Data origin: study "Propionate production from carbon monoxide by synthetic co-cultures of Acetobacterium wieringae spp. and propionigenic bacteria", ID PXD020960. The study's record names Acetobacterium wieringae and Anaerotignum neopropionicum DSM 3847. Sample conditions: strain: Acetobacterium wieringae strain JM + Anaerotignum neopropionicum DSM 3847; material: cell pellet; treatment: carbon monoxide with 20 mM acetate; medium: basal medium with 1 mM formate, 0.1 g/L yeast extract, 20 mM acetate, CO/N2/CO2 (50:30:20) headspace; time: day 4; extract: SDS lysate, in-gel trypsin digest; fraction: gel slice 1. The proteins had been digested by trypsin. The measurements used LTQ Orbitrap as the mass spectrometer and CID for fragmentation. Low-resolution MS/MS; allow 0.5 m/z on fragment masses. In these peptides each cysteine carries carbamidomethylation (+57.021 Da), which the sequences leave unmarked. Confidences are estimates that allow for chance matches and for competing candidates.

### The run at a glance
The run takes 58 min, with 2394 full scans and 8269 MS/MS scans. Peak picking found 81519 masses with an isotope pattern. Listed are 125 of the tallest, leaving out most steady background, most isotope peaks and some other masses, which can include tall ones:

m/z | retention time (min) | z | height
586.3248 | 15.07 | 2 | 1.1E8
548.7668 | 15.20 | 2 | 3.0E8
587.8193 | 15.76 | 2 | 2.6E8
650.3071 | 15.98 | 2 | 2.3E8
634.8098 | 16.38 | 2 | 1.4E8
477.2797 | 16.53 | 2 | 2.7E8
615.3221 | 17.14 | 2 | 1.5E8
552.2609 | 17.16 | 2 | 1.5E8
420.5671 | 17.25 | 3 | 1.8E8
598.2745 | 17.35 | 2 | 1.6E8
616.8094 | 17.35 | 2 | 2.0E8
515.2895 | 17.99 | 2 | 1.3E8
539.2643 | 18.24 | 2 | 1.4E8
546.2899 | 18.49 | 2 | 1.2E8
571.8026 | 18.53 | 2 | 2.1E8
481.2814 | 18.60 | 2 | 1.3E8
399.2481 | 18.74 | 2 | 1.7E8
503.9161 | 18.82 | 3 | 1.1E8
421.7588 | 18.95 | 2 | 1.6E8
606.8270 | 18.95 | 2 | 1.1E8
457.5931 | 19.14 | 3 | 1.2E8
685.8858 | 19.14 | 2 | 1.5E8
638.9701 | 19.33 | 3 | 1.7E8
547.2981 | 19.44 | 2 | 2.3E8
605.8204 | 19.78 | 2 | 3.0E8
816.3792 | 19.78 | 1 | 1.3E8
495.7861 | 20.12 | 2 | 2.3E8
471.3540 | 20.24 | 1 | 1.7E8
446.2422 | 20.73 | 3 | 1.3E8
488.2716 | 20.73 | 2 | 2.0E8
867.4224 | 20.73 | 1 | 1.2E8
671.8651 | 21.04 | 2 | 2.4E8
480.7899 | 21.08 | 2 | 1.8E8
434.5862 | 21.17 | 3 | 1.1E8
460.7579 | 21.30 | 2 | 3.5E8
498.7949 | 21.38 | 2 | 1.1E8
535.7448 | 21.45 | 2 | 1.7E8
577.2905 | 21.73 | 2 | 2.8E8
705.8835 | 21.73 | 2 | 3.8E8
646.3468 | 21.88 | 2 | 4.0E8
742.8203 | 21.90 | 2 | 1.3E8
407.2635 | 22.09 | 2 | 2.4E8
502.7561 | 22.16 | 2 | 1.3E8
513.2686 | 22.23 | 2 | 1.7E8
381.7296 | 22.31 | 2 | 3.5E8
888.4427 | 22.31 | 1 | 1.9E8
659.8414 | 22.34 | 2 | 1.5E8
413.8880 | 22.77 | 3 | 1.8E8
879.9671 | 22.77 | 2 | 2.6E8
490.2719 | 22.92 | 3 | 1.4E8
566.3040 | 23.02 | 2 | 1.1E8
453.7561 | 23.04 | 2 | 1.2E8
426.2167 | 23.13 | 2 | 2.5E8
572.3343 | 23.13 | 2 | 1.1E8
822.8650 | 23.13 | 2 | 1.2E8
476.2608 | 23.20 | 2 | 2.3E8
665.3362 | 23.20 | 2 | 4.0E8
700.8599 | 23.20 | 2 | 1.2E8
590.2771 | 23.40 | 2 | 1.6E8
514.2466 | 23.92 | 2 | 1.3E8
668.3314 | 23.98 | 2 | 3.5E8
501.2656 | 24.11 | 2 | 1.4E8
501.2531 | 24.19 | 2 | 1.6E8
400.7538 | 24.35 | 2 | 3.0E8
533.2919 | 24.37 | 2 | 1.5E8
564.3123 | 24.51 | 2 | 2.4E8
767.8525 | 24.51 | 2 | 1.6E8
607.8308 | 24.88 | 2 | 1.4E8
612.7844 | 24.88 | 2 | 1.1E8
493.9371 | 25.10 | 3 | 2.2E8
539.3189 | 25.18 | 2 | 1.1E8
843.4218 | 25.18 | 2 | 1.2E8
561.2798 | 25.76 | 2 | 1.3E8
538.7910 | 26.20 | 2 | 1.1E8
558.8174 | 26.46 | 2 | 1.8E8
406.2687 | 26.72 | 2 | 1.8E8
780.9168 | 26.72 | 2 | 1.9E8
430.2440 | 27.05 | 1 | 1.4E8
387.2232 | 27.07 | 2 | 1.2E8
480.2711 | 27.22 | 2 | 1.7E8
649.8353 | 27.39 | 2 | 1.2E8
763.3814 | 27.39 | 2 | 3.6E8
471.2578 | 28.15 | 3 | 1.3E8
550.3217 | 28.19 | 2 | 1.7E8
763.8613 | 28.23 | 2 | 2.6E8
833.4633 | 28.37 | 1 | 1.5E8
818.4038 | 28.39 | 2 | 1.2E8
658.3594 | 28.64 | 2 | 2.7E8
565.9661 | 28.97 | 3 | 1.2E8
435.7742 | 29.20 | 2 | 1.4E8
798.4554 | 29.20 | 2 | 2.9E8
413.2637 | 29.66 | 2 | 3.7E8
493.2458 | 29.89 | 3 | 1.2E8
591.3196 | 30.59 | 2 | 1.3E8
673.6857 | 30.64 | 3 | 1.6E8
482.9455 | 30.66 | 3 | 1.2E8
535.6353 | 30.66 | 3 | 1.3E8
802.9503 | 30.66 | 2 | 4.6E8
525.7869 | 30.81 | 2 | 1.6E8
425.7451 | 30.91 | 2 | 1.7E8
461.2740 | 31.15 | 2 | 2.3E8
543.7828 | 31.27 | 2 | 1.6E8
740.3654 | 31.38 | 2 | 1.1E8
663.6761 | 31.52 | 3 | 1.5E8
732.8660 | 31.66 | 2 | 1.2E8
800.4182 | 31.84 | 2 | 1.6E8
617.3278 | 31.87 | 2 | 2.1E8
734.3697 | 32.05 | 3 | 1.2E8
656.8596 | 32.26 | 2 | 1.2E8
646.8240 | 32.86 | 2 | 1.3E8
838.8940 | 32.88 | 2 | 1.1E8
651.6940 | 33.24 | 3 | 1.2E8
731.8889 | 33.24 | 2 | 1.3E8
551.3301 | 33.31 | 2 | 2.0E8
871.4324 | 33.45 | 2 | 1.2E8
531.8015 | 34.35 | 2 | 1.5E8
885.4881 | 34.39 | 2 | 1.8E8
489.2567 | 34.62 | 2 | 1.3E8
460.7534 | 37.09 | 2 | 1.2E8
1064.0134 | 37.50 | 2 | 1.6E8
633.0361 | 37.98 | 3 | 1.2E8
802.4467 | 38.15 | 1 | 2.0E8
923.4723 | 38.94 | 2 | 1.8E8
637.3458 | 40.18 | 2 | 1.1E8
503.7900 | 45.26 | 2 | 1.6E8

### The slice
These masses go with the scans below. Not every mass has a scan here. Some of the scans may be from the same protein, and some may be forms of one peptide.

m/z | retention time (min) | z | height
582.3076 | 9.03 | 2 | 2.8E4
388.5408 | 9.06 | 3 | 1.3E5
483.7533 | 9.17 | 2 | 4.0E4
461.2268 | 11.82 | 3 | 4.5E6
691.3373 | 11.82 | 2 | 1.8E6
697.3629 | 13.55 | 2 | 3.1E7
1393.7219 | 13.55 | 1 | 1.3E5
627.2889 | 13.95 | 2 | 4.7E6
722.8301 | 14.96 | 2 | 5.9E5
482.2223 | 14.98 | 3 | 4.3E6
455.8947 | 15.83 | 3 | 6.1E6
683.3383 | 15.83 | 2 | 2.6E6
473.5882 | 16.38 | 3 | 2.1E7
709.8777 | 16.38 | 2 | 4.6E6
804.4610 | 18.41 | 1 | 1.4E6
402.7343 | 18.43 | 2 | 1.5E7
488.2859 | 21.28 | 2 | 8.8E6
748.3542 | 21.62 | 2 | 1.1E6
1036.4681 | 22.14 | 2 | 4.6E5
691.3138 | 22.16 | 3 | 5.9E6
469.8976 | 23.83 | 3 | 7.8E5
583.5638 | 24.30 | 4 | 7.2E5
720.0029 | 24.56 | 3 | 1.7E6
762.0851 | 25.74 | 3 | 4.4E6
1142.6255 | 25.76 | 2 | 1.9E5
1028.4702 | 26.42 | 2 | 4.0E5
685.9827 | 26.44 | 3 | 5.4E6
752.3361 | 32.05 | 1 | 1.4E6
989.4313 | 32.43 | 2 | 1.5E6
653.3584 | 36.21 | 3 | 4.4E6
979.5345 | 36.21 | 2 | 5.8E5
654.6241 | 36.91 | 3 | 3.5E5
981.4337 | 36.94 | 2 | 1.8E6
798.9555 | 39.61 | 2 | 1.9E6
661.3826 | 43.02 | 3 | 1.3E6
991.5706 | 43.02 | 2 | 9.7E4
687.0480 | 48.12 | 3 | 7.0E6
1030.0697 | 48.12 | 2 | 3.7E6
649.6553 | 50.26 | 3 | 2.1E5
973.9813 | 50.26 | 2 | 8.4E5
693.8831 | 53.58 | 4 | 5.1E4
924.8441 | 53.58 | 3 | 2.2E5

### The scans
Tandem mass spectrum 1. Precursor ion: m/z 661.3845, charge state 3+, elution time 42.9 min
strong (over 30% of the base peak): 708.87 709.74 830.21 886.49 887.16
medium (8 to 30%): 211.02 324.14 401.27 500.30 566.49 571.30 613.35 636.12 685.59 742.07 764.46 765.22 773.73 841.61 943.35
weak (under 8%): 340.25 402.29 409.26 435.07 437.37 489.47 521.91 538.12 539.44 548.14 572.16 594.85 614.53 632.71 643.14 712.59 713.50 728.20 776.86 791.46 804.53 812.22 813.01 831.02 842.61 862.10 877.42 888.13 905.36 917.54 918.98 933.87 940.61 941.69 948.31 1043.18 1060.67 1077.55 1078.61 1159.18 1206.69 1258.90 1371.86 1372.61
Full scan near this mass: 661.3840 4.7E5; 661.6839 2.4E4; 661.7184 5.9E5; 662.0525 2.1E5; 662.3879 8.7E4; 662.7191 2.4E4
Interpreted peaks: y_3 (401.27), y_4 (500.30), y_5 (613.35), y_6 (712.59), y_7 (841.61), y_8 (940.61), y_9 (1077.55), y_9^2+ (539.44), y_10 (1206.69), y_12^2+ (708.87), y_13^2+ (773.73), y_14^2+ (830.21), y_15^2+ (886.49), y_16^2+ (943.35), b_2 (211.02), b_3 (324.14), b_4 (437.37), b_5 (566.49), b_9^2+ (521.91), b_10^2+ (571.30), b_11^2+ (636.12), b_12^2+ (685.59), b_13^2+ (742.07), b_14^2+ (791.46), y_13-18^2+ (764.46), y_3 M+1 (402.29), y_5 M+1 (614.53), y_6 M+1 (713.50), y_7 M+1 (842.61), y_8 M+1 (941.69)
Candidates:
#1 PILLEPIEHVEVLVPER: 99%
Protein: Elongation factor G (fusA_1, A0A136WF04, Anaerotignum neopropionicum)

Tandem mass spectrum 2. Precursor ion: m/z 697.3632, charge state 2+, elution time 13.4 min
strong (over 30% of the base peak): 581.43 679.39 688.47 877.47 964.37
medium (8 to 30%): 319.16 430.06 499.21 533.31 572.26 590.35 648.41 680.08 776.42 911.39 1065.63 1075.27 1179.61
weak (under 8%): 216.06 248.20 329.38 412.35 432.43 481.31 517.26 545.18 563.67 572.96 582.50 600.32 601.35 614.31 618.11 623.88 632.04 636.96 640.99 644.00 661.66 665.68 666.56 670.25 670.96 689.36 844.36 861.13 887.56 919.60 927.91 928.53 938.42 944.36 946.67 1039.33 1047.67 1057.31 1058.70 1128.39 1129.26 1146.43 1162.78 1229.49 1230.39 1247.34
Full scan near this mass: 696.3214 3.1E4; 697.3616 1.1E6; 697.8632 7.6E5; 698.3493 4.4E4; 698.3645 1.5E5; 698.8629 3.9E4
Interpreted peaks: y_2 (248.20), y_3 (319.16), y_4 (432.43), y_5 (533.31), y_6 (648.41), y_7 (776.42), y_8 (877.47), y_9 (964.37), y_10 (1065.63), y_11 (1179.61), y_12^2+ (640.99), b_4 (430.06), b_5 (517.26), b_10 (1075.27), b_11 (1146.43), y_11-18^2+ (581.43), b_4-18 (412.35), b_5-18 (499.21), b_6-18 (600.32), b_8-17 (844.36), b_9-18 (944.36), b_11-18 (1128.39), b_12-18 (1229.49), y_11^2+ or a_6 (590.35), precursor-18^2+ (688.47), b_12-18 M+1 (1230.39)
Candidates:
#1 LTNTSTQDTLATK: 99%
Protein: Elongation factor G (fusA_1, A0A136WF04, Anaerotignum neopropionicum)

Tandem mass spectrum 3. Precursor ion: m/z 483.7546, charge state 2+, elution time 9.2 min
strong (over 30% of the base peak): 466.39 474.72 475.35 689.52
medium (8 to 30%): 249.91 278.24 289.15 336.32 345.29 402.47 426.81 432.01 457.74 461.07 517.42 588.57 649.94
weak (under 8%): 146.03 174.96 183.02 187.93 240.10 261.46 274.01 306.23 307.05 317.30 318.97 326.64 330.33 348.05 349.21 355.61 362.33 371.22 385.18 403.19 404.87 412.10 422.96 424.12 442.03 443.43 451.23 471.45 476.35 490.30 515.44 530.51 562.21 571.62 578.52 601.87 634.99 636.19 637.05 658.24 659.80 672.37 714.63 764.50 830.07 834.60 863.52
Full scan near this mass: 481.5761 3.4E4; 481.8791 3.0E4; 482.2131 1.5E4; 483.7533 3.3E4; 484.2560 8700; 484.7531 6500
Interpreted peaks: y_3 (402.47), y_4 (517.42), y_5 (588.57), y_6 (689.52), y_6^2+ (345.29), y_7^2+ (426.81), b_2 (278.24), y_6-18^2+ (336.32), y_7-18 (834.60), b_3-17 (362.33), a_7 (764.50), precursor-18^2+ (474.72)
Candidates:
#1 NYTADKVR: 99%
Protein: Elongation factor G (fusA_1, A0A136WF04, Anaerotignum neopropionicum)

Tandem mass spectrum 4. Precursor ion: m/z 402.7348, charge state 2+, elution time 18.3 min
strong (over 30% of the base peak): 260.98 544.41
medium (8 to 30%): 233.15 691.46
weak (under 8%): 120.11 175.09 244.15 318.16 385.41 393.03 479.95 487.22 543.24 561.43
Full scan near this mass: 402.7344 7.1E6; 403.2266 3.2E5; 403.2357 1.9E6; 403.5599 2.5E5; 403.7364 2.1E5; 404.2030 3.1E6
Interpreted peaks: y_5 (487.22), y_6 (544.41), y_7 (691.46), b_2 (260.98), b_3 (318.16), b_6 (561.43), b_6-18 (543.24), a_2 (233.15), imm. F (120.11)
Candidates:
#1 IFGGSVPK: 99%
Protein: Elongation factor G (fusA_1, A0A136WF04, Anaerotignum neopropionicum)

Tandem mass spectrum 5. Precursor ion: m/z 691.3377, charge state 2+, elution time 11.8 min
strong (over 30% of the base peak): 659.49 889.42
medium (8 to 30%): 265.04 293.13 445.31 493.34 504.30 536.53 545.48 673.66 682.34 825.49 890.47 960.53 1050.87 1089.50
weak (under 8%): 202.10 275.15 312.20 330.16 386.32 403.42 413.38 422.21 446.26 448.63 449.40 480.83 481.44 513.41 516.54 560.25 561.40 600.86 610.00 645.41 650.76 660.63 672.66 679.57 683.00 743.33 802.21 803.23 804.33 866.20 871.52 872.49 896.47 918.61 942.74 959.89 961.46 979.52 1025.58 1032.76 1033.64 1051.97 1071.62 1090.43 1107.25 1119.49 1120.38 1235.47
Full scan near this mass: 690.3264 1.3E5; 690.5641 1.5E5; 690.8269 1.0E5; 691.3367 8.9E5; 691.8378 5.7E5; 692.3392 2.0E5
Interpreted peaks: y_3 (403.42), y_4 (516.54), y_5 (645.41), y_7 (889.42), y_7^2+ (445.31), y_8 (960.53), y_8^2+ (480.83), y_9^2+ (545.48), b_2 (293.13), b_3 (422.21), b_4 (493.34), b_7 (866.20), b_8 (979.52), b_10 (1235.47), y_3-17 (386.32), y_7-18 (871.52), y_9-18 (1071.62), y_9-18^2+ (536.53), a_2 (265.04), y_9 or b_9-18 (1089.50), precursor-18^2+ (682.34), y_7 M+1 (890.47)
Candidates:
#1 YEEAPM[Oxidation]EIQKK: 99%
Protein: Elongation factor G (fusA_1, A0A136WF04, Anaerotignum neopropionicum)

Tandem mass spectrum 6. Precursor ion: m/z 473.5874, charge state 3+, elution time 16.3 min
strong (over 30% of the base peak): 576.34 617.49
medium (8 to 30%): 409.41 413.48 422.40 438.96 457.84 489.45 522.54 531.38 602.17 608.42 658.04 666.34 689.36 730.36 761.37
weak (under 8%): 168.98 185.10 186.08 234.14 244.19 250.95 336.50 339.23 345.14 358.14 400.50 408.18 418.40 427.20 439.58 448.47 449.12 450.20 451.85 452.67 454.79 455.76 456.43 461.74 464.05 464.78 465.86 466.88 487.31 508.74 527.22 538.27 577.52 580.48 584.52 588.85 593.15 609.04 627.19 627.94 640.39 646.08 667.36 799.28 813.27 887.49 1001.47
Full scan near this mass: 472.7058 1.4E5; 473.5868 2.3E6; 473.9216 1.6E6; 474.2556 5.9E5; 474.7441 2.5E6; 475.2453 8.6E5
Interpreted peaks: y_2 (234.14), y_4 (418.40), y_5 (489.45), y_6 (576.34), y_7 (689.36), y_8^2+ (409.41), y_9^2+ (466.88), y_10^2+ (531.38), y_11^2+ (588.85), y_12^2+ (617.49), b_2 (186.08), b_4 (358.14), b_5 (487.31), b_6 (602.17), b_7 (730.36), b_8^2+ (422.40), b_9^2+ (465.86), b_10 (1001.47), y_10-18^2+ (522.54), y_12-18^2+ (608.42), b_8-18^2+ (413.48), y_6 M+1 (577.52)
Candidates:
#1 GKGDEDKLSAALSK: 99%
Protein: Elongation factor G (fusA_1, A0A136WF04, Anaerotignum neopropionicum)

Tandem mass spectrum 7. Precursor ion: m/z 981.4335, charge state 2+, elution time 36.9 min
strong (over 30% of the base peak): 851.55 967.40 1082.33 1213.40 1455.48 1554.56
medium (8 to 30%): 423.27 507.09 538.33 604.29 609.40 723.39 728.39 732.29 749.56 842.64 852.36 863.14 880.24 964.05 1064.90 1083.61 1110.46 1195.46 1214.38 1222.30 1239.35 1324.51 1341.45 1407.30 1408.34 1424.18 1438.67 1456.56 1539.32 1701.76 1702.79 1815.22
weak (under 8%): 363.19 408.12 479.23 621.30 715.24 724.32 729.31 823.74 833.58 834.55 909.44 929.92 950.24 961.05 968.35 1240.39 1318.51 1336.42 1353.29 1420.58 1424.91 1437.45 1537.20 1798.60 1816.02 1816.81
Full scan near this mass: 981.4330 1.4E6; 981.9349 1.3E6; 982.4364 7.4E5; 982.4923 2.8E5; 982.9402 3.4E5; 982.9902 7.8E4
Interpreted peaks: y_3 (423.27), y_4 (538.33), y_5 (609.40), y_6 (723.39), y_8 (967.40), y_9 (1082.33), y_10 (1213.40), y_11 (1341.45), y_12 (1455.48), y_12^2+ (728.39), y_13 (1554.56), y_14 (1701.76), y_14^2+ (851.55), b_3 (408.12), b_4 (507.09), b_5 (621.30), b_6 (749.56), b_7 (880.24), b_9 (1110.46), b_10 (1239.35), b_11 (1353.29), y_8-17 (950.24), y_10-18 (1195.46), y_11-17 (1324.51), y_12-18 (1437.45), b_5-17 (604.29), b_6-17 (732.29), b_10-17 (1222.30), b_11-17 (1336.42), b_15-17 (1798.60), a_4 (479.23), y_6 M+1 (724.32), y_8 M+1 (968.35), y_10 M+1 (1214.38), b_10 M+1 (1240.39), y_12 M+1 (1456.56), y_14 M+1 (1702.79)
Candidates:
#1 FIFVNQMDDENADFEK: 99%
Protein: Elongation factor G (fusA_1, A0A136WF04, Anaerotignum neopropionicum)

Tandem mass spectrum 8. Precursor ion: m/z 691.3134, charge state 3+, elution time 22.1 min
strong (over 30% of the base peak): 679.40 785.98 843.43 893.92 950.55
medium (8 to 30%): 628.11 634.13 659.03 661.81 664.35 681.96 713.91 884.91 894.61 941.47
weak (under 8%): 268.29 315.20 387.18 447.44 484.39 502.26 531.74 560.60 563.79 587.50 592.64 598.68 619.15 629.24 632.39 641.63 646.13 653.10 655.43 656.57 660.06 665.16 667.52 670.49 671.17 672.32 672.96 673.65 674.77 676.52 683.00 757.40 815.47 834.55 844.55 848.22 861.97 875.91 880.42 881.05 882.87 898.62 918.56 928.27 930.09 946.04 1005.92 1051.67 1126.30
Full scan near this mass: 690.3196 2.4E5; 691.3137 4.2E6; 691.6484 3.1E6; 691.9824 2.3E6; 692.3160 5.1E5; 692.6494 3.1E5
Interpreted peaks: y_7 (815.47), y_10^2+ (563.79), y_11^2+ (632.39), y_12^2+ (713.91), y_13^2+ (757.40), y_14^2+ (785.98), y_15^2+ (843.43), y_16^2+ (893.92), y_17^2+ (950.55), y_17^3+ (634.13), b_4 (387.18), b_5 (502.26), y_16-18^2+ (884.91), y_17-18^2+ (941.47), y_18-18^3+ (661.81), y_17-18^3+ or b_7-18 (628.11)
Candidates:
#1 ATLTDGSYHPVDSSEM[Oxidation]AFK: 99%
Protein: Elongation factor G (fusA_1, A0A136WF04, Anaerotignum neopropionicum)

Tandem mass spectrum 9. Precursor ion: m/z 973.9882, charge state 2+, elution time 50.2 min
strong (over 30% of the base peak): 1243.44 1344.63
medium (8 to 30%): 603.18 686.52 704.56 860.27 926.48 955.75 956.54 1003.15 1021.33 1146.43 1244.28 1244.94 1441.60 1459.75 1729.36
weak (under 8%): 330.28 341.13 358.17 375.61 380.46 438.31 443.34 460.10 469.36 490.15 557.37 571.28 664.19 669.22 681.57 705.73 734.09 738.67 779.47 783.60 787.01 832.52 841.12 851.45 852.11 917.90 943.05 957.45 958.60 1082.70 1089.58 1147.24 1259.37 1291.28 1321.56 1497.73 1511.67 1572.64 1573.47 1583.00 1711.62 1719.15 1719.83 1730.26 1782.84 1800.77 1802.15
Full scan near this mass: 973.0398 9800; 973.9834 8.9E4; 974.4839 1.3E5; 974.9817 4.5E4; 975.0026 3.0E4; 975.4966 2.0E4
Interpreted peaks: y_6 (664.19), y_7 (779.47), y_8 (926.48), y_9 (1089.58), y_10 (1146.43), y_11 (1243.44), y_12 (1344.63), y_13 (1459.75), y_14^2+ (787.01), y_15 (1719.83), y_15^2+ (860.27), b_5 (603.18), b_6 (704.56), b_9 (1021.33), b_16 (1800.77), y_13-18 (1441.60), b_3-17 (358.17), b_6-18 (686.52), b_13-18 (1511.67), b_15-18 (1711.62), b_16-18 (1782.84), a_4 (460.10), b_6 M+1 (705.73), y_10 M+1 (1147.24), y_11 M+1 (1244.28)
Candidates:
#1 INFLDTPGYFDFVAEAK: 90%
Protein: Elongation factor G (fusA_1, A0A136WF04, Anaerotignum neopropionicum)

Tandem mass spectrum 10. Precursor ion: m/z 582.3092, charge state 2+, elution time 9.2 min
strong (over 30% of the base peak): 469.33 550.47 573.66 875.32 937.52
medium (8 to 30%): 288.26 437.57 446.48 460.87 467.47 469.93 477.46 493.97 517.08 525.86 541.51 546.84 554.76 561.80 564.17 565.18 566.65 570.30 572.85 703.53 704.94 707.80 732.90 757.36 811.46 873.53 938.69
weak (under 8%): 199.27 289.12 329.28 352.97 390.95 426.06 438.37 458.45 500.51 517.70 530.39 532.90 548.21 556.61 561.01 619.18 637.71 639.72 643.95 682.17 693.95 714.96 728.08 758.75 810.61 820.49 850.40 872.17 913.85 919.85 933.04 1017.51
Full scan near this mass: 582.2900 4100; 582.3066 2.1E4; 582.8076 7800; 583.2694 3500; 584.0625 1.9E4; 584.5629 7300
Interpreted peaks: y_4 (446.48), y_7 (703.53), y_8 (850.40), y_9 (937.52), y_9^2+ (469.33), y_10^2+ (525.86), b_10 (1017.51), b_8-18 (757.36), a_2 (199.27), precursor-18^2+ (573.66), y_9 M+1 (938.69)
Candidates:
#1 ILSM[Oxidation]DAAGNKK: 99%
Protein: Elongation factor G (fusA_1, A0A136WF04, Anaerotignum neopropionicum)

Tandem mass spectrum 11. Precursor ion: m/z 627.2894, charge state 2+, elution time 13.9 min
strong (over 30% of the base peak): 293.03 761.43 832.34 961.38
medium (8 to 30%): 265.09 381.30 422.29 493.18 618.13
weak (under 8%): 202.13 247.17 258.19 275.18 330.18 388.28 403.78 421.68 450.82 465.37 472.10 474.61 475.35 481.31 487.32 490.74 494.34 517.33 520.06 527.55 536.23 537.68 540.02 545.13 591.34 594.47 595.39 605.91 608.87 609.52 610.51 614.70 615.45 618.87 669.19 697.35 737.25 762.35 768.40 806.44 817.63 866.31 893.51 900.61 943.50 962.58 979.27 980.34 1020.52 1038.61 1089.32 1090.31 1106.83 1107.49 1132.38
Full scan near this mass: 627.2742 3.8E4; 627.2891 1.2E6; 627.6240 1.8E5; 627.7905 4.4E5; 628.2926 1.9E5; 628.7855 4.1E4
Against scan 5, this peptide measures about 128.10 Da lighter. The peaks in common include that scan's b_2, b_3, b_4 and b_8. Moved by the same mass, divided by the ion's charge: scan 5's b_10 to 1107.49 (b_9 here), y_5 to 517.33 (y_4 here), y_7 to 761.43 (y_6 here), y_7^2+ to 381.30 (y_6^2+ here), y_8 to 832.34 (y_7 here).
Interpreted peaks: y_4 (517.33), y_6 (761.43), y_6^2+ (381.30), y_7 (832.34), y_8 (961.38), b_2 (293.03), b_3 (422.29), b_4 (493.18), b_8 (979.27), b_9 (1107.49), y_8-18 (943.50), a_2 (265.09), precursor-18^2+ (618.13), b_4 M+1 (494.34), y_6 M+1 (762.35), y_8 M+1 (962.58), b_8 M+1 (980.34)
Candidates:
#1 YEEAPM[Oxidation]EIQK: 99%
Protein: Elongation factor G (fusA_1, A0A136WF04, Anaerotignum neopropionicum)

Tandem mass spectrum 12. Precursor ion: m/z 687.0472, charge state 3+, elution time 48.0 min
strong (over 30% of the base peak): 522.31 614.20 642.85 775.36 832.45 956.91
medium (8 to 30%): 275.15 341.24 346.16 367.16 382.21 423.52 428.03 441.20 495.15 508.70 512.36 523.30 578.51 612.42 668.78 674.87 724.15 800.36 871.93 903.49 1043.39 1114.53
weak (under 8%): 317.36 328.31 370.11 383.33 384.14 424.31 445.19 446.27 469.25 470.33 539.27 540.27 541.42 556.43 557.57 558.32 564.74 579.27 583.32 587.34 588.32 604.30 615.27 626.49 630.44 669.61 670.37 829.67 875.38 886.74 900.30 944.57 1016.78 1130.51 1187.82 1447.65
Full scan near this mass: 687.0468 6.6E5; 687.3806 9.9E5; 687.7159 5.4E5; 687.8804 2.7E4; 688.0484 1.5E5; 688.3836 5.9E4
Interpreted peaks: y_6 (612.42), y_7 (775.36), y_8 (832.45), y_9 (903.49), y_10^2+ (508.70), y_11^2+ (558.32), y_12^2+ (587.34), y_13^2+ (630.44), b_4 (428.03), b_7 (800.36), b_10 (1043.39), b_10^2+ (522.31), b_12^2+ (614.20), b_13^2+ (642.85), b_14 (1447.65), b_14^2+ (724.15), b_19^2+ (956.91), y_12-17^2+ or b_11^2+ (578.51), b_17^2+ or y_17-18^2+ (871.93)
Candidates:
#1 GLQECVLSGVLAGYPVVGLK: 99%
Protein: Elongation factor G (fusA_1, A0A136WF04, Anaerotignum neopropionicum)

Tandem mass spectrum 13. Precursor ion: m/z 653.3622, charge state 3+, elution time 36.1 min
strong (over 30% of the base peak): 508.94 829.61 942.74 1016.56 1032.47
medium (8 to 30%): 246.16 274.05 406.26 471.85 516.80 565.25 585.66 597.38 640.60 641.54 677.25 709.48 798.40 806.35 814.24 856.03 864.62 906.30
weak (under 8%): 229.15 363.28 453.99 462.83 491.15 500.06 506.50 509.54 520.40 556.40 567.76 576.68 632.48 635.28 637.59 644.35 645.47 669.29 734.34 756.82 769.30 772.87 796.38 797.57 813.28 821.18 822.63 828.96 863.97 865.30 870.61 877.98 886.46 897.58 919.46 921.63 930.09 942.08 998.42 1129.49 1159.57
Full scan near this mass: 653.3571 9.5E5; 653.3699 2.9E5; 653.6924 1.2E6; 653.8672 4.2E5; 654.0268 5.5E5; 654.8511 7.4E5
Interpreted peaks: y_3 (363.28), y_4 (491.15), y_4^2+ (246.16), y_5 (677.25), y_6 (806.35), y_7 (919.46), y_8 (1016.56), y_8^2+ (508.94), y_9 (1129.49), y_9^2+ (565.25), y_14^2+ (822.63), b_8 (829.61), b_9 (942.74), b_9^2+ (471.85), b_10^2+ (520.40), b_12^2+ (641.54), b_14^2+ (798.40), b_15^2+ (856.03), b_8-18^2+ (406.26), b_16^2+ or y_16-18^2+ (906.30)
Candidates:
#1 KVSINTSVLPIEWQDTK: 99%
Protein: Elongation factor G (fusA_1, A0A136WF04, Anaerotignum neopropionicum)

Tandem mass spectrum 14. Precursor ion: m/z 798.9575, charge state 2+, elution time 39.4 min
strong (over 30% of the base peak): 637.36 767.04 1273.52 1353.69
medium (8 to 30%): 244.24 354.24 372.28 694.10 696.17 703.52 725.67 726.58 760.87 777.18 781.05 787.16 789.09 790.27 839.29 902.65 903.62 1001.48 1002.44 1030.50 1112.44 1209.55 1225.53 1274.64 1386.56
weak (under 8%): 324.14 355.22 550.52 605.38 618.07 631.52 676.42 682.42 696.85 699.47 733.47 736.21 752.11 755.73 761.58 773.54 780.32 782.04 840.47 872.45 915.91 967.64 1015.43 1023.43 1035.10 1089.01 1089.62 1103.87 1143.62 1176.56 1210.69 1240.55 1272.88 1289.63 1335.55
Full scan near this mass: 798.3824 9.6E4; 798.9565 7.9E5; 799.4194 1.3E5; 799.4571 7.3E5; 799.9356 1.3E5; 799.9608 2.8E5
Interpreted peaks: y_2 (244.24), y_3 (372.28), y_6 (703.52), y_7 (790.27), y_8 (903.62), y_9 (1002.44), y_10 (1089.62), y_11 (1176.56), y_12 (1273.52), y_12^2+ (637.36), y_13 (1386.56), b_3 (324.14), b_11 (1112.44), b_12 (1225.53), b_13 (1353.69), b_7-18 (676.42), b_10-18 (1023.43), b_13-18 (1335.55), b_7 or y_13^2+ (694.10), y_12 M+1 (1274.64)
Candidates:
#1 LPLPSSVLSM[Oxidation]AIQPK: 99%
Protein: Elongation factor G (fusA_1, A0A136WF04, Anaerotignum neopropionicum)

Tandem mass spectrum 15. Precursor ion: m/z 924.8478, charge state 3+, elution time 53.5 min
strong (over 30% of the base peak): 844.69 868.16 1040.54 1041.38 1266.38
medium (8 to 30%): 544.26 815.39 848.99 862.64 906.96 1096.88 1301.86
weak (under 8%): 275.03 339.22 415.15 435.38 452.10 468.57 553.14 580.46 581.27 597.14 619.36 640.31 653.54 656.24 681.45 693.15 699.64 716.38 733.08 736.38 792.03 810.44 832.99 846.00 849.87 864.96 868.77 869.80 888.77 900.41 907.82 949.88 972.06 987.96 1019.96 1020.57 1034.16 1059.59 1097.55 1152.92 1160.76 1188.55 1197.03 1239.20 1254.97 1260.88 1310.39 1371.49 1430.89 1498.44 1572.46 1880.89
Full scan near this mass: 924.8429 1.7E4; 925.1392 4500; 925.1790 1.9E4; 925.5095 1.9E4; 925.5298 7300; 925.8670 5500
Interpreted peaks: y_2 (275.03), y_18^2+ (1040.54), y_19^2+ (1096.88), y_22^2+ (1266.38), y_22^3+ (844.69), y_23^2+ (1301.86), y_23^3+ (868.16), b_4 (339.22), b_5 (452.10), b_6 (580.46), b_18-17 (1880.89)
Candidates:
#1 AVAPLQIPFNDENGNFIGFINLIKK: 90%
Protein: Elongation factor G (fusA_1, A0A136WF04, Anaerotignum neopropionicum)

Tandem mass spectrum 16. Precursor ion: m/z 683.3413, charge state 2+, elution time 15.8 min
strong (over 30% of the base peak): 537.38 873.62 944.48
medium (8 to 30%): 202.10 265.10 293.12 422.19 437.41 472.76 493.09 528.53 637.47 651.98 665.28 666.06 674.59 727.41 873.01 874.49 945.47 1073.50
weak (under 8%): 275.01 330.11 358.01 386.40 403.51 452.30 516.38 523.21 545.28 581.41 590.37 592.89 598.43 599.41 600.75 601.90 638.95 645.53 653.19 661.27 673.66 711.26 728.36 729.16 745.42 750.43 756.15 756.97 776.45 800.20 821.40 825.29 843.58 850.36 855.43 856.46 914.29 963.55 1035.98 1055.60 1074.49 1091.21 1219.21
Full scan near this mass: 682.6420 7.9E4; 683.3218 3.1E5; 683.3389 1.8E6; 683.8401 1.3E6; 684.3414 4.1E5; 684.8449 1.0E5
Against scan 5, the neutral mass is about 15.99 Da lighter. Shared peaks include scan 5's b_2, b_3, b_4, y_4 and y_5. Shifted by that mass, divided by the ion's charge: that scan's b_7 to 850.36, b_8 to 963.55, y_7 to 873.62, y_7^2+ to 437.41, y_8 to 944.48.
Interpreted peaks: y_4 (516.38), y_5 (645.53), y_6 (776.45), y_7 (873.62), y_7^2+ (437.41), y_8 (944.48), y_8^2+ (472.76), y_9 (1073.50), y_9^2+ (537.38), b_2 (293.12), b_3 (422.19), b_4 (493.09), b_5 (590.37), b_7 (850.36), b_8 (963.55), y_7-18 (855.43), y_9-18 (1055.60), y_9-18^2+ (528.53), a_2 (265.10), precursor-18^2+ (674.59), y_7 M+1 (874.49)
Candidates:
#1 YEEAPMEIQKK: 99%
Protein: Elongation factor G (fusA_1, A0A136WF04, Anaerotignum neopropionicum)

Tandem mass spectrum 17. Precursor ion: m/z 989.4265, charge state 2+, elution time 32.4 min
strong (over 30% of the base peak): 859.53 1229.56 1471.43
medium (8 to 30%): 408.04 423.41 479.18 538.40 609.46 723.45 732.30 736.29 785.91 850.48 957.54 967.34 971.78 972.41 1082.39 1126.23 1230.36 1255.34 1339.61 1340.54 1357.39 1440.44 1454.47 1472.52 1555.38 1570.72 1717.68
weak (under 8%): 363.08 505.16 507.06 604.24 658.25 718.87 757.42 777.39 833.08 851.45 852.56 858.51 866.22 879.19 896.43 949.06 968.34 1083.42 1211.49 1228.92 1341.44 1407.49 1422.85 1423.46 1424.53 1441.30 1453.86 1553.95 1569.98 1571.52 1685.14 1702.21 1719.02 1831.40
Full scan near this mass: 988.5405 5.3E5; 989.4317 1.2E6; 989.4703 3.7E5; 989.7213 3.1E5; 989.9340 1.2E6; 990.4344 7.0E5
Against scan 7, the neutral mass is about 15.99 Da heavier. Shared peaks include scan 7's b_3, y_3, y_4, y_5, y_6, y_8 and y_9. Moved by the same mass: that scan's b_7 to 896.43, b_9 to 1126.23, b_10 to 1255.34, y_10 to 1229.56, y_11 to 1357.39.
Interpreted peaks: y_3 (423.41), y_4 (538.40), y_5 (609.46), y_6 (723.45), y_7 (852.56), y_8 (967.34), y_9 (1082.39), y_10 (1229.56), y_11 (1357.39), y_12 (1471.43), y_12^2+ (736.29), y_13 (1570.72), y_13^2+ (785.91), y_14 (1717.68), y_14^2+ (859.53), b_3 (408.04), b_7 (896.43), b_9 (1126.23), b_10 (1255.34), b_12 (1440.44), b_13 (1555.38), y_10-18 (1211.49), y_11-18 (1339.61), y_11-17 (1340.54), y_12-17 (1454.47), y_14-18^2+ (850.48), b_5-17 (604.24), b_6-17 (732.30), b_7-17 (879.19), b_12-17 (1423.46), a_4 (479.18), y_8 M+1 (968.34), y_9 M+1 (1083.42), y_11-17 M+1 (1341.44), b_12-17 M+1 (1424.53), b_12 M+1 (1441.30), y_12 M+1 (1472.52)
Candidates:
#1 FIFVNQM[Oxidation]DDENADFEK: 99%
Protein: Elongation factor G (fusA_1, A0A136WF04, Anaerotignum neopropionicum)

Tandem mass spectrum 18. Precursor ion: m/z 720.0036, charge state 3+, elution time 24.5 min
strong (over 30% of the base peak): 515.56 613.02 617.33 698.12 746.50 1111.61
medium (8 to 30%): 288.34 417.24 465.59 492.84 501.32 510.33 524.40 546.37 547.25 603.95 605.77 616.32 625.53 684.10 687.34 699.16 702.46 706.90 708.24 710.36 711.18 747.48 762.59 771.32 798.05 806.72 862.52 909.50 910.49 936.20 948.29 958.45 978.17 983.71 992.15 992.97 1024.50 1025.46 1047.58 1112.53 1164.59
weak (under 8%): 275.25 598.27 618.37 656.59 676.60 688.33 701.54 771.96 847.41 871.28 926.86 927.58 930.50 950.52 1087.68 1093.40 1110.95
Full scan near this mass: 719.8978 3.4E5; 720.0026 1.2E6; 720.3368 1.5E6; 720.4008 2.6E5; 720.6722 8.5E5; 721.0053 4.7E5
Interpreted peaks: y_2 (288.34), y_3 (417.24), y_4 (546.37), y_5 (617.33), y_6 (746.50), y_7 (909.50), y_8 (1024.50), y_9 (1111.61), y_10^2+ (605.77), y_11^2+ (656.59), b_8 (847.41), b_10 (1047.58), b_10^2+ (524.40), b_12^2+ (625.53), b_13^2+ (706.90), b_14^2+ (771.32), b_17^2+ (936.20), b_9-18 (930.50), b_10-18^2+ (515.56), b_12-18^2+ (616.32), b_13-18^2+ (698.12), b_14-18^2+ (762.59), b_16-18^2+ (862.52), b_17-18^2+ (926.86), b_18-18^2+ (983.71), y_14^2+ or b_15^2+ (806.72), y_5 M+1 (618.37), y_6 M+1 (747.48), y_7 M+1 (910.49), y_8 M+1 (1025.46), y_9 M+1 (1112.53)
Candidates:
#1 FGKVDEGNTVSDYEAEEIR: 99%
Protein: Elongation factor G (fusA_1, A0A136WF04, Anaerotignum neopropionicum)

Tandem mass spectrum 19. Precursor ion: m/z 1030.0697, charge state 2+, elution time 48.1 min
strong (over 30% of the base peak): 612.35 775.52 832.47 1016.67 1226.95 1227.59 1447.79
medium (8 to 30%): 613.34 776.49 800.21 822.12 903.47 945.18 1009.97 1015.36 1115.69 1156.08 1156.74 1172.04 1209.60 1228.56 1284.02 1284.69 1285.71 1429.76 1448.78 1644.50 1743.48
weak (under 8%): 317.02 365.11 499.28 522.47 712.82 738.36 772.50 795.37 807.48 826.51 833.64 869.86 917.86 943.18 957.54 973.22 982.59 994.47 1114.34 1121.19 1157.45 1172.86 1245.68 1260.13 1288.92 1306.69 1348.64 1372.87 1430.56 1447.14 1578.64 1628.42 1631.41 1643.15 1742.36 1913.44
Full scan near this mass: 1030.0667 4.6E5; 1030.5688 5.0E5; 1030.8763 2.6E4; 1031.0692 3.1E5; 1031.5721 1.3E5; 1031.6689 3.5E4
Same neutral mass as scan 12, in a different charge state and at about the same time. The peaks in common include scan 12's b_7, b_14, y_6, y_7, y_8 and y_9.
Interpreted peaks: y_3 (317.02), y_6 (612.35), y_7 (775.52), y_8 (832.47), y_9 (903.47), y_10 (1016.67), y_11 (1115.69), y_14 (1372.87), y_18^2+ (945.18), b_7 (800.21), b_11 (1156.74), b_12 (1227.59), b_13 (1284.69), b_14 (1447.79), y_16-18^2+ (807.48), b_12-18 (1209.60), b_14-18 (1429.76), a_7 (772.50), y_6 M+1 (613.34), y_7 M+1 (776.49), y_8 M+1 (833.64), b_12 M+1 (1228.56), b_14 M+1 (1448.78)
Candidates:
#1 GLQECVLSGVLAGYPVVGLK: 99%
Protein: Elongation factor G (fusA_1, A0A136WF04, Anaerotignum neopropionicum)

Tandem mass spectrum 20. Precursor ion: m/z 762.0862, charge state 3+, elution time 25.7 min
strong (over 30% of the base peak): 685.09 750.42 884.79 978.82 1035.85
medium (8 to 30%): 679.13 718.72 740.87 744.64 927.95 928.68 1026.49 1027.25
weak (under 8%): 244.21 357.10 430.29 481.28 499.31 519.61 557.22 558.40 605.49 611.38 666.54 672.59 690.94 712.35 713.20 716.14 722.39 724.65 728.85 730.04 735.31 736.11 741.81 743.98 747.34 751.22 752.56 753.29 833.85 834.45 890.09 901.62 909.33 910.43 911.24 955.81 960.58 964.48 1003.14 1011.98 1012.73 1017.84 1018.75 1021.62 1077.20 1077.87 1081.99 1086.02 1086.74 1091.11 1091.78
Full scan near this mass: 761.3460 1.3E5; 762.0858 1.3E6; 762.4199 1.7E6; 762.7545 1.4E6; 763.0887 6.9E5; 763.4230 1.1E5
Interpreted peaks: y_2 (244.21), y_6 (666.54), y_13^2+ (712.35), y_16^2+ (884.79), y_17^2+ (927.95), y_18^2+ (978.82), y_19^2+ (1035.85), y_20^2+ (1086.02), b_4 (430.29), b_18^2+ (964.48), y_19-18^2+ (1026.49), b_5-18 (499.31), y_20-18^3+ or y_20-17^3+ (718.72)
Candidates:
#1 LTNTSTQDTLATKENPIVIPK: 99%
Protein: Elongation factor G (fusA_1, A0A136WF04, Anaerotignum neopropionicum)

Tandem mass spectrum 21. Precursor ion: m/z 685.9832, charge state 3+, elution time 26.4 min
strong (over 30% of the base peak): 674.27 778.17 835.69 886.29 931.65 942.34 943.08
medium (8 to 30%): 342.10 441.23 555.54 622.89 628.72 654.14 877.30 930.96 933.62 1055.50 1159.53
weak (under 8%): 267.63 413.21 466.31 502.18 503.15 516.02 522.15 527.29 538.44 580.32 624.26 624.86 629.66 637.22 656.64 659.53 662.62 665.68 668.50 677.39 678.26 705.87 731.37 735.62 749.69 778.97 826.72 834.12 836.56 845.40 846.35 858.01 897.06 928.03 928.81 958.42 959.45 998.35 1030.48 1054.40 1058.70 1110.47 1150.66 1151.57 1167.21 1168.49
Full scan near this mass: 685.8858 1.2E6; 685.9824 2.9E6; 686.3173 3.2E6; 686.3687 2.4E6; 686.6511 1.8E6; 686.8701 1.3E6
Against scan 8, this peptide measures about 15.99 Da lighter. The peaks in common include that scan's b_5. Shifted by that mass, divided by the ion's charge: that scan's y_10^2+ to 555.54, y_11^2+ to 624.26, y_12^2+ to 705.87, y_14^2+ to 778.17, y_15^2+ to 835.69.
Interpreted peaks: y_10 (1110.47), y_10^2+ (555.54), y_11^2+ (624.26), y_12^2+ (705.87), y_14^2+ (778.17), y_15^2+ (835.69), y_16^2+ (886.29), y_17^2+ (942.34), y_17^3+ (628.72), b_5 (502.18), b_16^2+ (846.35), y_17-18^2+ (933.62), y_17-18^3+ (622.89), y_16-18^2+ or y_16-17^2+ (877.30)
Candidates:
#1 ATLTDGSYHPVDSSEMAFK: 99%
Protein: Elongation factor G (fusA_1, A0A136WF04, Anaerotignum neopropionicum)

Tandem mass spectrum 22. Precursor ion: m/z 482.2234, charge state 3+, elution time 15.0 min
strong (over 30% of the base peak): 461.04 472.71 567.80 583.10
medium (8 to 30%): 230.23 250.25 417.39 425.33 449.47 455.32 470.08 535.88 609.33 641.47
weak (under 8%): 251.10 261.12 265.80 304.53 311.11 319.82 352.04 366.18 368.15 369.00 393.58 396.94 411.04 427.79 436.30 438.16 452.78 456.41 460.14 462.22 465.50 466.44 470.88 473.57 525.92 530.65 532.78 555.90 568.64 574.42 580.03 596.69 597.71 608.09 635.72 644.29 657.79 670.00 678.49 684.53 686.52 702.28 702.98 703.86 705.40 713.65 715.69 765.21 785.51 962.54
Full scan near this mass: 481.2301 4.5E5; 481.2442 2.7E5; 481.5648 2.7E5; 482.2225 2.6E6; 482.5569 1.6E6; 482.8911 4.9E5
Interpreted peaks: y_3 (417.39), y_6 (702.28), y_7^2+ (425.33), y_8 (962.54), y_10^2+ (567.80), y_11^2+ (641.47), b_2 (311.11), b_3 (368.15), y_8-18^2+ (472.71), b_8-18^2+ (449.47)
Candidates:
#1 YM[Oxidation]GDIM[Oxidation]GDINKR: 99%
Protein: Elongation factor G (fusA_1, A0A136WF04, Anaerotignum neopropionicum)

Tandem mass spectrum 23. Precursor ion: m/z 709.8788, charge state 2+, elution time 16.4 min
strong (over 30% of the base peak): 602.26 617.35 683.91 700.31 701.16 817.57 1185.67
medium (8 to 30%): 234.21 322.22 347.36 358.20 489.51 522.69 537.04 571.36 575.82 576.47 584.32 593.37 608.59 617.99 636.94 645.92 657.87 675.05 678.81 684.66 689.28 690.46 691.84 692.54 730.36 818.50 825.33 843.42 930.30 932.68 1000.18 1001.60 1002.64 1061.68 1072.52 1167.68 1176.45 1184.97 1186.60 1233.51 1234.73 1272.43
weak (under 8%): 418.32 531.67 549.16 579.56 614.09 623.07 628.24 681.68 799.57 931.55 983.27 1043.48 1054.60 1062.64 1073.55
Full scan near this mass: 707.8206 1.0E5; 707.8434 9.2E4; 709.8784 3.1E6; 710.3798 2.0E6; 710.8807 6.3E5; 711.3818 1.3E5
Same neutral mass as scan 6, at another charge and at about the same time. The peaks in common include scan 6's b_10, y_2, y_4, y_5, y_6, y_7, y_10^2+ and y_12^2+.
Interpreted peaks: y_2 (234.21), y_3 (347.36), y_4 (418.32), y_5 (489.51), y_6 (576.47), y_7 (689.28), y_8 (817.57), y_9 (932.68), y_10 (1061.68), y_10^2+ (531.67), y_11 (1176.45), y_12 (1233.51), y_12^2+ (617.35), y_13^2+ (681.68), b_4 (358.20), b_6 (602.26), b_7 (730.36), b_8 (843.42), b_9 (930.30), b_10 (1001.60), b_11 (1072.52), b_11^2+ (537.04), b_12 (1185.67), y_8-18 (799.57), y_10-18 (1043.48), b_6-18 (584.32), b_8-18 (825.33), b_11-18 (1054.60), b_12-18 (1167.68), precursor-18^2+ (701.16), y_7 M+1 (690.46), y_8 M+1 (818.50), b_10 M+1 (1002.64), y_10 M+1 (1062.64), b_11 M+1 (1073.55), b_12 M+1 (1186.60)
Candidates:
#1 GKGDEDKLSAALSK: 99%
Protein: Elongation factor G (fusA_1, A0A136WF04, Anaerotignum neopropionicum)

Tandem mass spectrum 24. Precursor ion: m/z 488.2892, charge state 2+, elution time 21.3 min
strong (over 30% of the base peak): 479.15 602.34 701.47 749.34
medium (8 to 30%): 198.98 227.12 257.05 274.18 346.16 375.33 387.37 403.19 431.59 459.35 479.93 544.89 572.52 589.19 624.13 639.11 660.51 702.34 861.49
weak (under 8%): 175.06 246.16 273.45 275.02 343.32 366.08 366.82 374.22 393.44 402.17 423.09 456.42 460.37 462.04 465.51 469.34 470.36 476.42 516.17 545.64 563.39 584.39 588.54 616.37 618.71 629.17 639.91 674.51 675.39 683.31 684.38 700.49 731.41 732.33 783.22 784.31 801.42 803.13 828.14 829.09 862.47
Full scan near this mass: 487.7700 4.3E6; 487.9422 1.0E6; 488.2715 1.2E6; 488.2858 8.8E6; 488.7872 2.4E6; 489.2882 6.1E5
Interpreted peaks: y_1 (175.06), y_2 (274.18), y_3 (387.37), y_5 (602.34), y_6 (749.34), y_6^2+ (375.33), b_2 (227.12), b_3 (374.22), b_5 (589.19), b_7 (801.42), y_2-17 (257.05), y_5-18 (584.39), y_6-18 (731.41), y_6-17 (732.33), b_6-18 (684.38), b_7-17 (784.31), a_3 (346.16), precursor-18^2+ (479.15)
Candidates:
#1 LLM[Oxidation]NTLVR: 99%
Protein: Elongation factor G (fusA_1, A0A136WF04, Anaerotignum neopropionicum)

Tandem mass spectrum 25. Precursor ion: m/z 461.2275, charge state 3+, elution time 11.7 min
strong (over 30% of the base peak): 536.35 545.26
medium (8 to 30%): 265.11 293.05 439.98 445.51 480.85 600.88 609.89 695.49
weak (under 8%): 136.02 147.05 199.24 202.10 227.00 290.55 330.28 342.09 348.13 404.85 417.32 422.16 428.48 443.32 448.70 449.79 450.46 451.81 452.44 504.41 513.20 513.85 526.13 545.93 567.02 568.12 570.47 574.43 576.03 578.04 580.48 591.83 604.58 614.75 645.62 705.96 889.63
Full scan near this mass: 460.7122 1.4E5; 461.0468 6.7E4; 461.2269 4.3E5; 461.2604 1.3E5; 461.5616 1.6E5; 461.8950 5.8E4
The same neutral mass as scan 5, in a different charge state and at about the same time. Shared peaks include that scan's b_2, y_7^2+, y_8^2+ and y_9^2+.
Interpreted peaks: y_3^2+ (202.10), y_7^2+ (445.51), y_8^2+ (480.85), y_9^2+ (545.26), b_2 (293.05), y_9-18^2+ (536.35), y_10-18^2+ (600.88), a_2 or y_6^3+ (265.11)
Candidates:
#1 YEEAPM[Oxidation]EIQKK: 99%
Protein: Elongation factor G (fusA_1, A0A136WF04, Anaerotignum neopropionicum)

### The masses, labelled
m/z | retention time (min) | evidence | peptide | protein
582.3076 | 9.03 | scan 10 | ILSM[Oxidation]DAAGNKK | Elongation factor G (A0A136WF04)
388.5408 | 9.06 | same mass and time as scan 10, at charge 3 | ILSM[Oxidation]DAAGNKK | Elongation factor G (A0A136WF04)
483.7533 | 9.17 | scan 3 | NYTADKVR | Elongation factor G (A0A136WF04)
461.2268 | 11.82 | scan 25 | YEEAPM[Oxidation]EIQKK | Elongation factor G (A0A136WF04)
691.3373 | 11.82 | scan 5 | YEEAPM[Oxidation]EIQKK | Elongation factor G (A0A136WF04)
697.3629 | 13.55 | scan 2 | LTNTSTQDTLATK | Elongation factor G (A0A136WF04)
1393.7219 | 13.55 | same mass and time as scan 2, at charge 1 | LTNTSTQDTLATK | Elongation factor G (A0A136WF04)
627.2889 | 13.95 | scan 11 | YEEAPM[Oxidation]EIQK | Elongation factor G (A0A136WF04)
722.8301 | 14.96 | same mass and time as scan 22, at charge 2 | YM[Oxidation]GDIM[Oxidation]GDINKR | Elongation factor G (A0A136WF04)
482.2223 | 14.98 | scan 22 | YM[Oxidation]GDIM[Oxidation]GDINKR | Elongation factor G (A0A136WF04)
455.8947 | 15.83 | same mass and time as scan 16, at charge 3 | YEEAPMEIQKK | Elongation factor G (A0A136WF04)
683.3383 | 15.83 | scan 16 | YEEAPMEIQKK | Elongation factor G (A0A136WF04)
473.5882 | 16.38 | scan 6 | GKGDEDKLSAALSK | Elongation factor G (A0A136WF04)
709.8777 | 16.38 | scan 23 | GKGDEDKLSAALSK | Elongation factor G (A0A136WF04)
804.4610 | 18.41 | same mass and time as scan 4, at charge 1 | IFGGSVPK | Elongation factor G (A0A136WF04)
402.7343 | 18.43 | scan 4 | IFGGSVPK | Elongation factor G (A0A136WF04)
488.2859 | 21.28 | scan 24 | LLM[Oxidation]NTLVR | Elongation factor G (A0A136WF04)
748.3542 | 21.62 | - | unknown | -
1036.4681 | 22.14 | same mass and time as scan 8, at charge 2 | ATLTDGSYHPVDSSEM[Oxidation]AFK | Elongation factor G (A0A136WF04)
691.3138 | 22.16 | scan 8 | ATLTDGSYHPVDSSEM[Oxidation]AFK | Elongation factor G (A0A136WF04)
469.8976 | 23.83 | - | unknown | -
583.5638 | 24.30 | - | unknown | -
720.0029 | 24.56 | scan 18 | FGKVDEGNTVSDYEAEEIR | Elongation factor G (A0A136WF04)
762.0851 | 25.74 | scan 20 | LTNTSTQDTLATKENPIVIPK | Elongation factor G (A0A136WF04)
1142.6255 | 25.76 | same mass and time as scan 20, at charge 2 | LTNTSTQDTLATKENPIVIPK | Elongation factor G (A0A136WF04)
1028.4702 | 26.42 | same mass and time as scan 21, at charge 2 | ATLTDGSYHPVDSSEMAFK | Elongation factor G (A0A136WF04)
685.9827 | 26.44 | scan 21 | ATLTDGSYHPVDSSEMAFK | Elongation factor G (A0A136WF04)
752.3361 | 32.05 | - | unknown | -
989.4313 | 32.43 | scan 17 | FIFVNQM[Oxidation]DDENADFEK | Elongation factor G (A0A136WF04)
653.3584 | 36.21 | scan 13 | KVSINTSVLPIEWQDTK | Elongation factor G (A0A136WF04)
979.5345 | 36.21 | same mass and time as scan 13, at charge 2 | KVSINTSVLPIEWQDTK | Elongation factor G (A0A136WF04)
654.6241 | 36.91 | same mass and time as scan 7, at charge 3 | FIFVNQMDDENADFEK | Elongation factor G (A0A136WF04)
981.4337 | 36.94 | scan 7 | FIFVNQMDDENADFEK | Elongation factor G (A0A136WF04)
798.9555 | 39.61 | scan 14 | LPLPSSVLSM[Oxidation]AIQPK | Elongation factor G (A0A136WF04)
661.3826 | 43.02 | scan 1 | PILLEPIEHVEVLVPER | Elongation factor G (A0A136WF04)
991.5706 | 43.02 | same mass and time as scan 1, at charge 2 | PILLEPIEHVEVLVPER | Elongation factor G (A0A136WF04)
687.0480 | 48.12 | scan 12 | GLQECVLSGVLAGYPVVGLK | Elongation factor G (A0A136WF04)
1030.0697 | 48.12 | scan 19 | GLQECVLSGVLAGYPVVGLK | Elongation factor G (A0A136WF04)
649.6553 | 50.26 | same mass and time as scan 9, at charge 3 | INFLDTPGYFDFVAEAK | Elongation factor G (A0A136WF04)
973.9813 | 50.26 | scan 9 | INFLDTPGYFDFVAEAK | Elongation factor G (A0A136WF04)
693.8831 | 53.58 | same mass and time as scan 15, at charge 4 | AVAPLQIPFNDENGNFIGFINLIKK | Elongation factor G (A0A136WF04)
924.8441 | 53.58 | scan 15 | AVAPLQIPFNDENGNFIGFINLIKK | Elongation factor G (A0A136WF04)

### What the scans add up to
- Scans 1, 2, 3, 4, 5, 6, 7, 8, 9, 10, 11, 12, 13, 14, 15, 16, 17, 18, 19, 20, 21, 22, 23, 24 and 25: 19 peptides of Elongation factor G (fusA_1, A0A136WF04, Anaerotignum neopropionicum). These scans cover residues 3-10, 39-57, 59-92, 130-145, 157-181, 266-273, 375-424, 524-531, 540-578, 594-622, 626-636 and 671-681 of its 692 residues.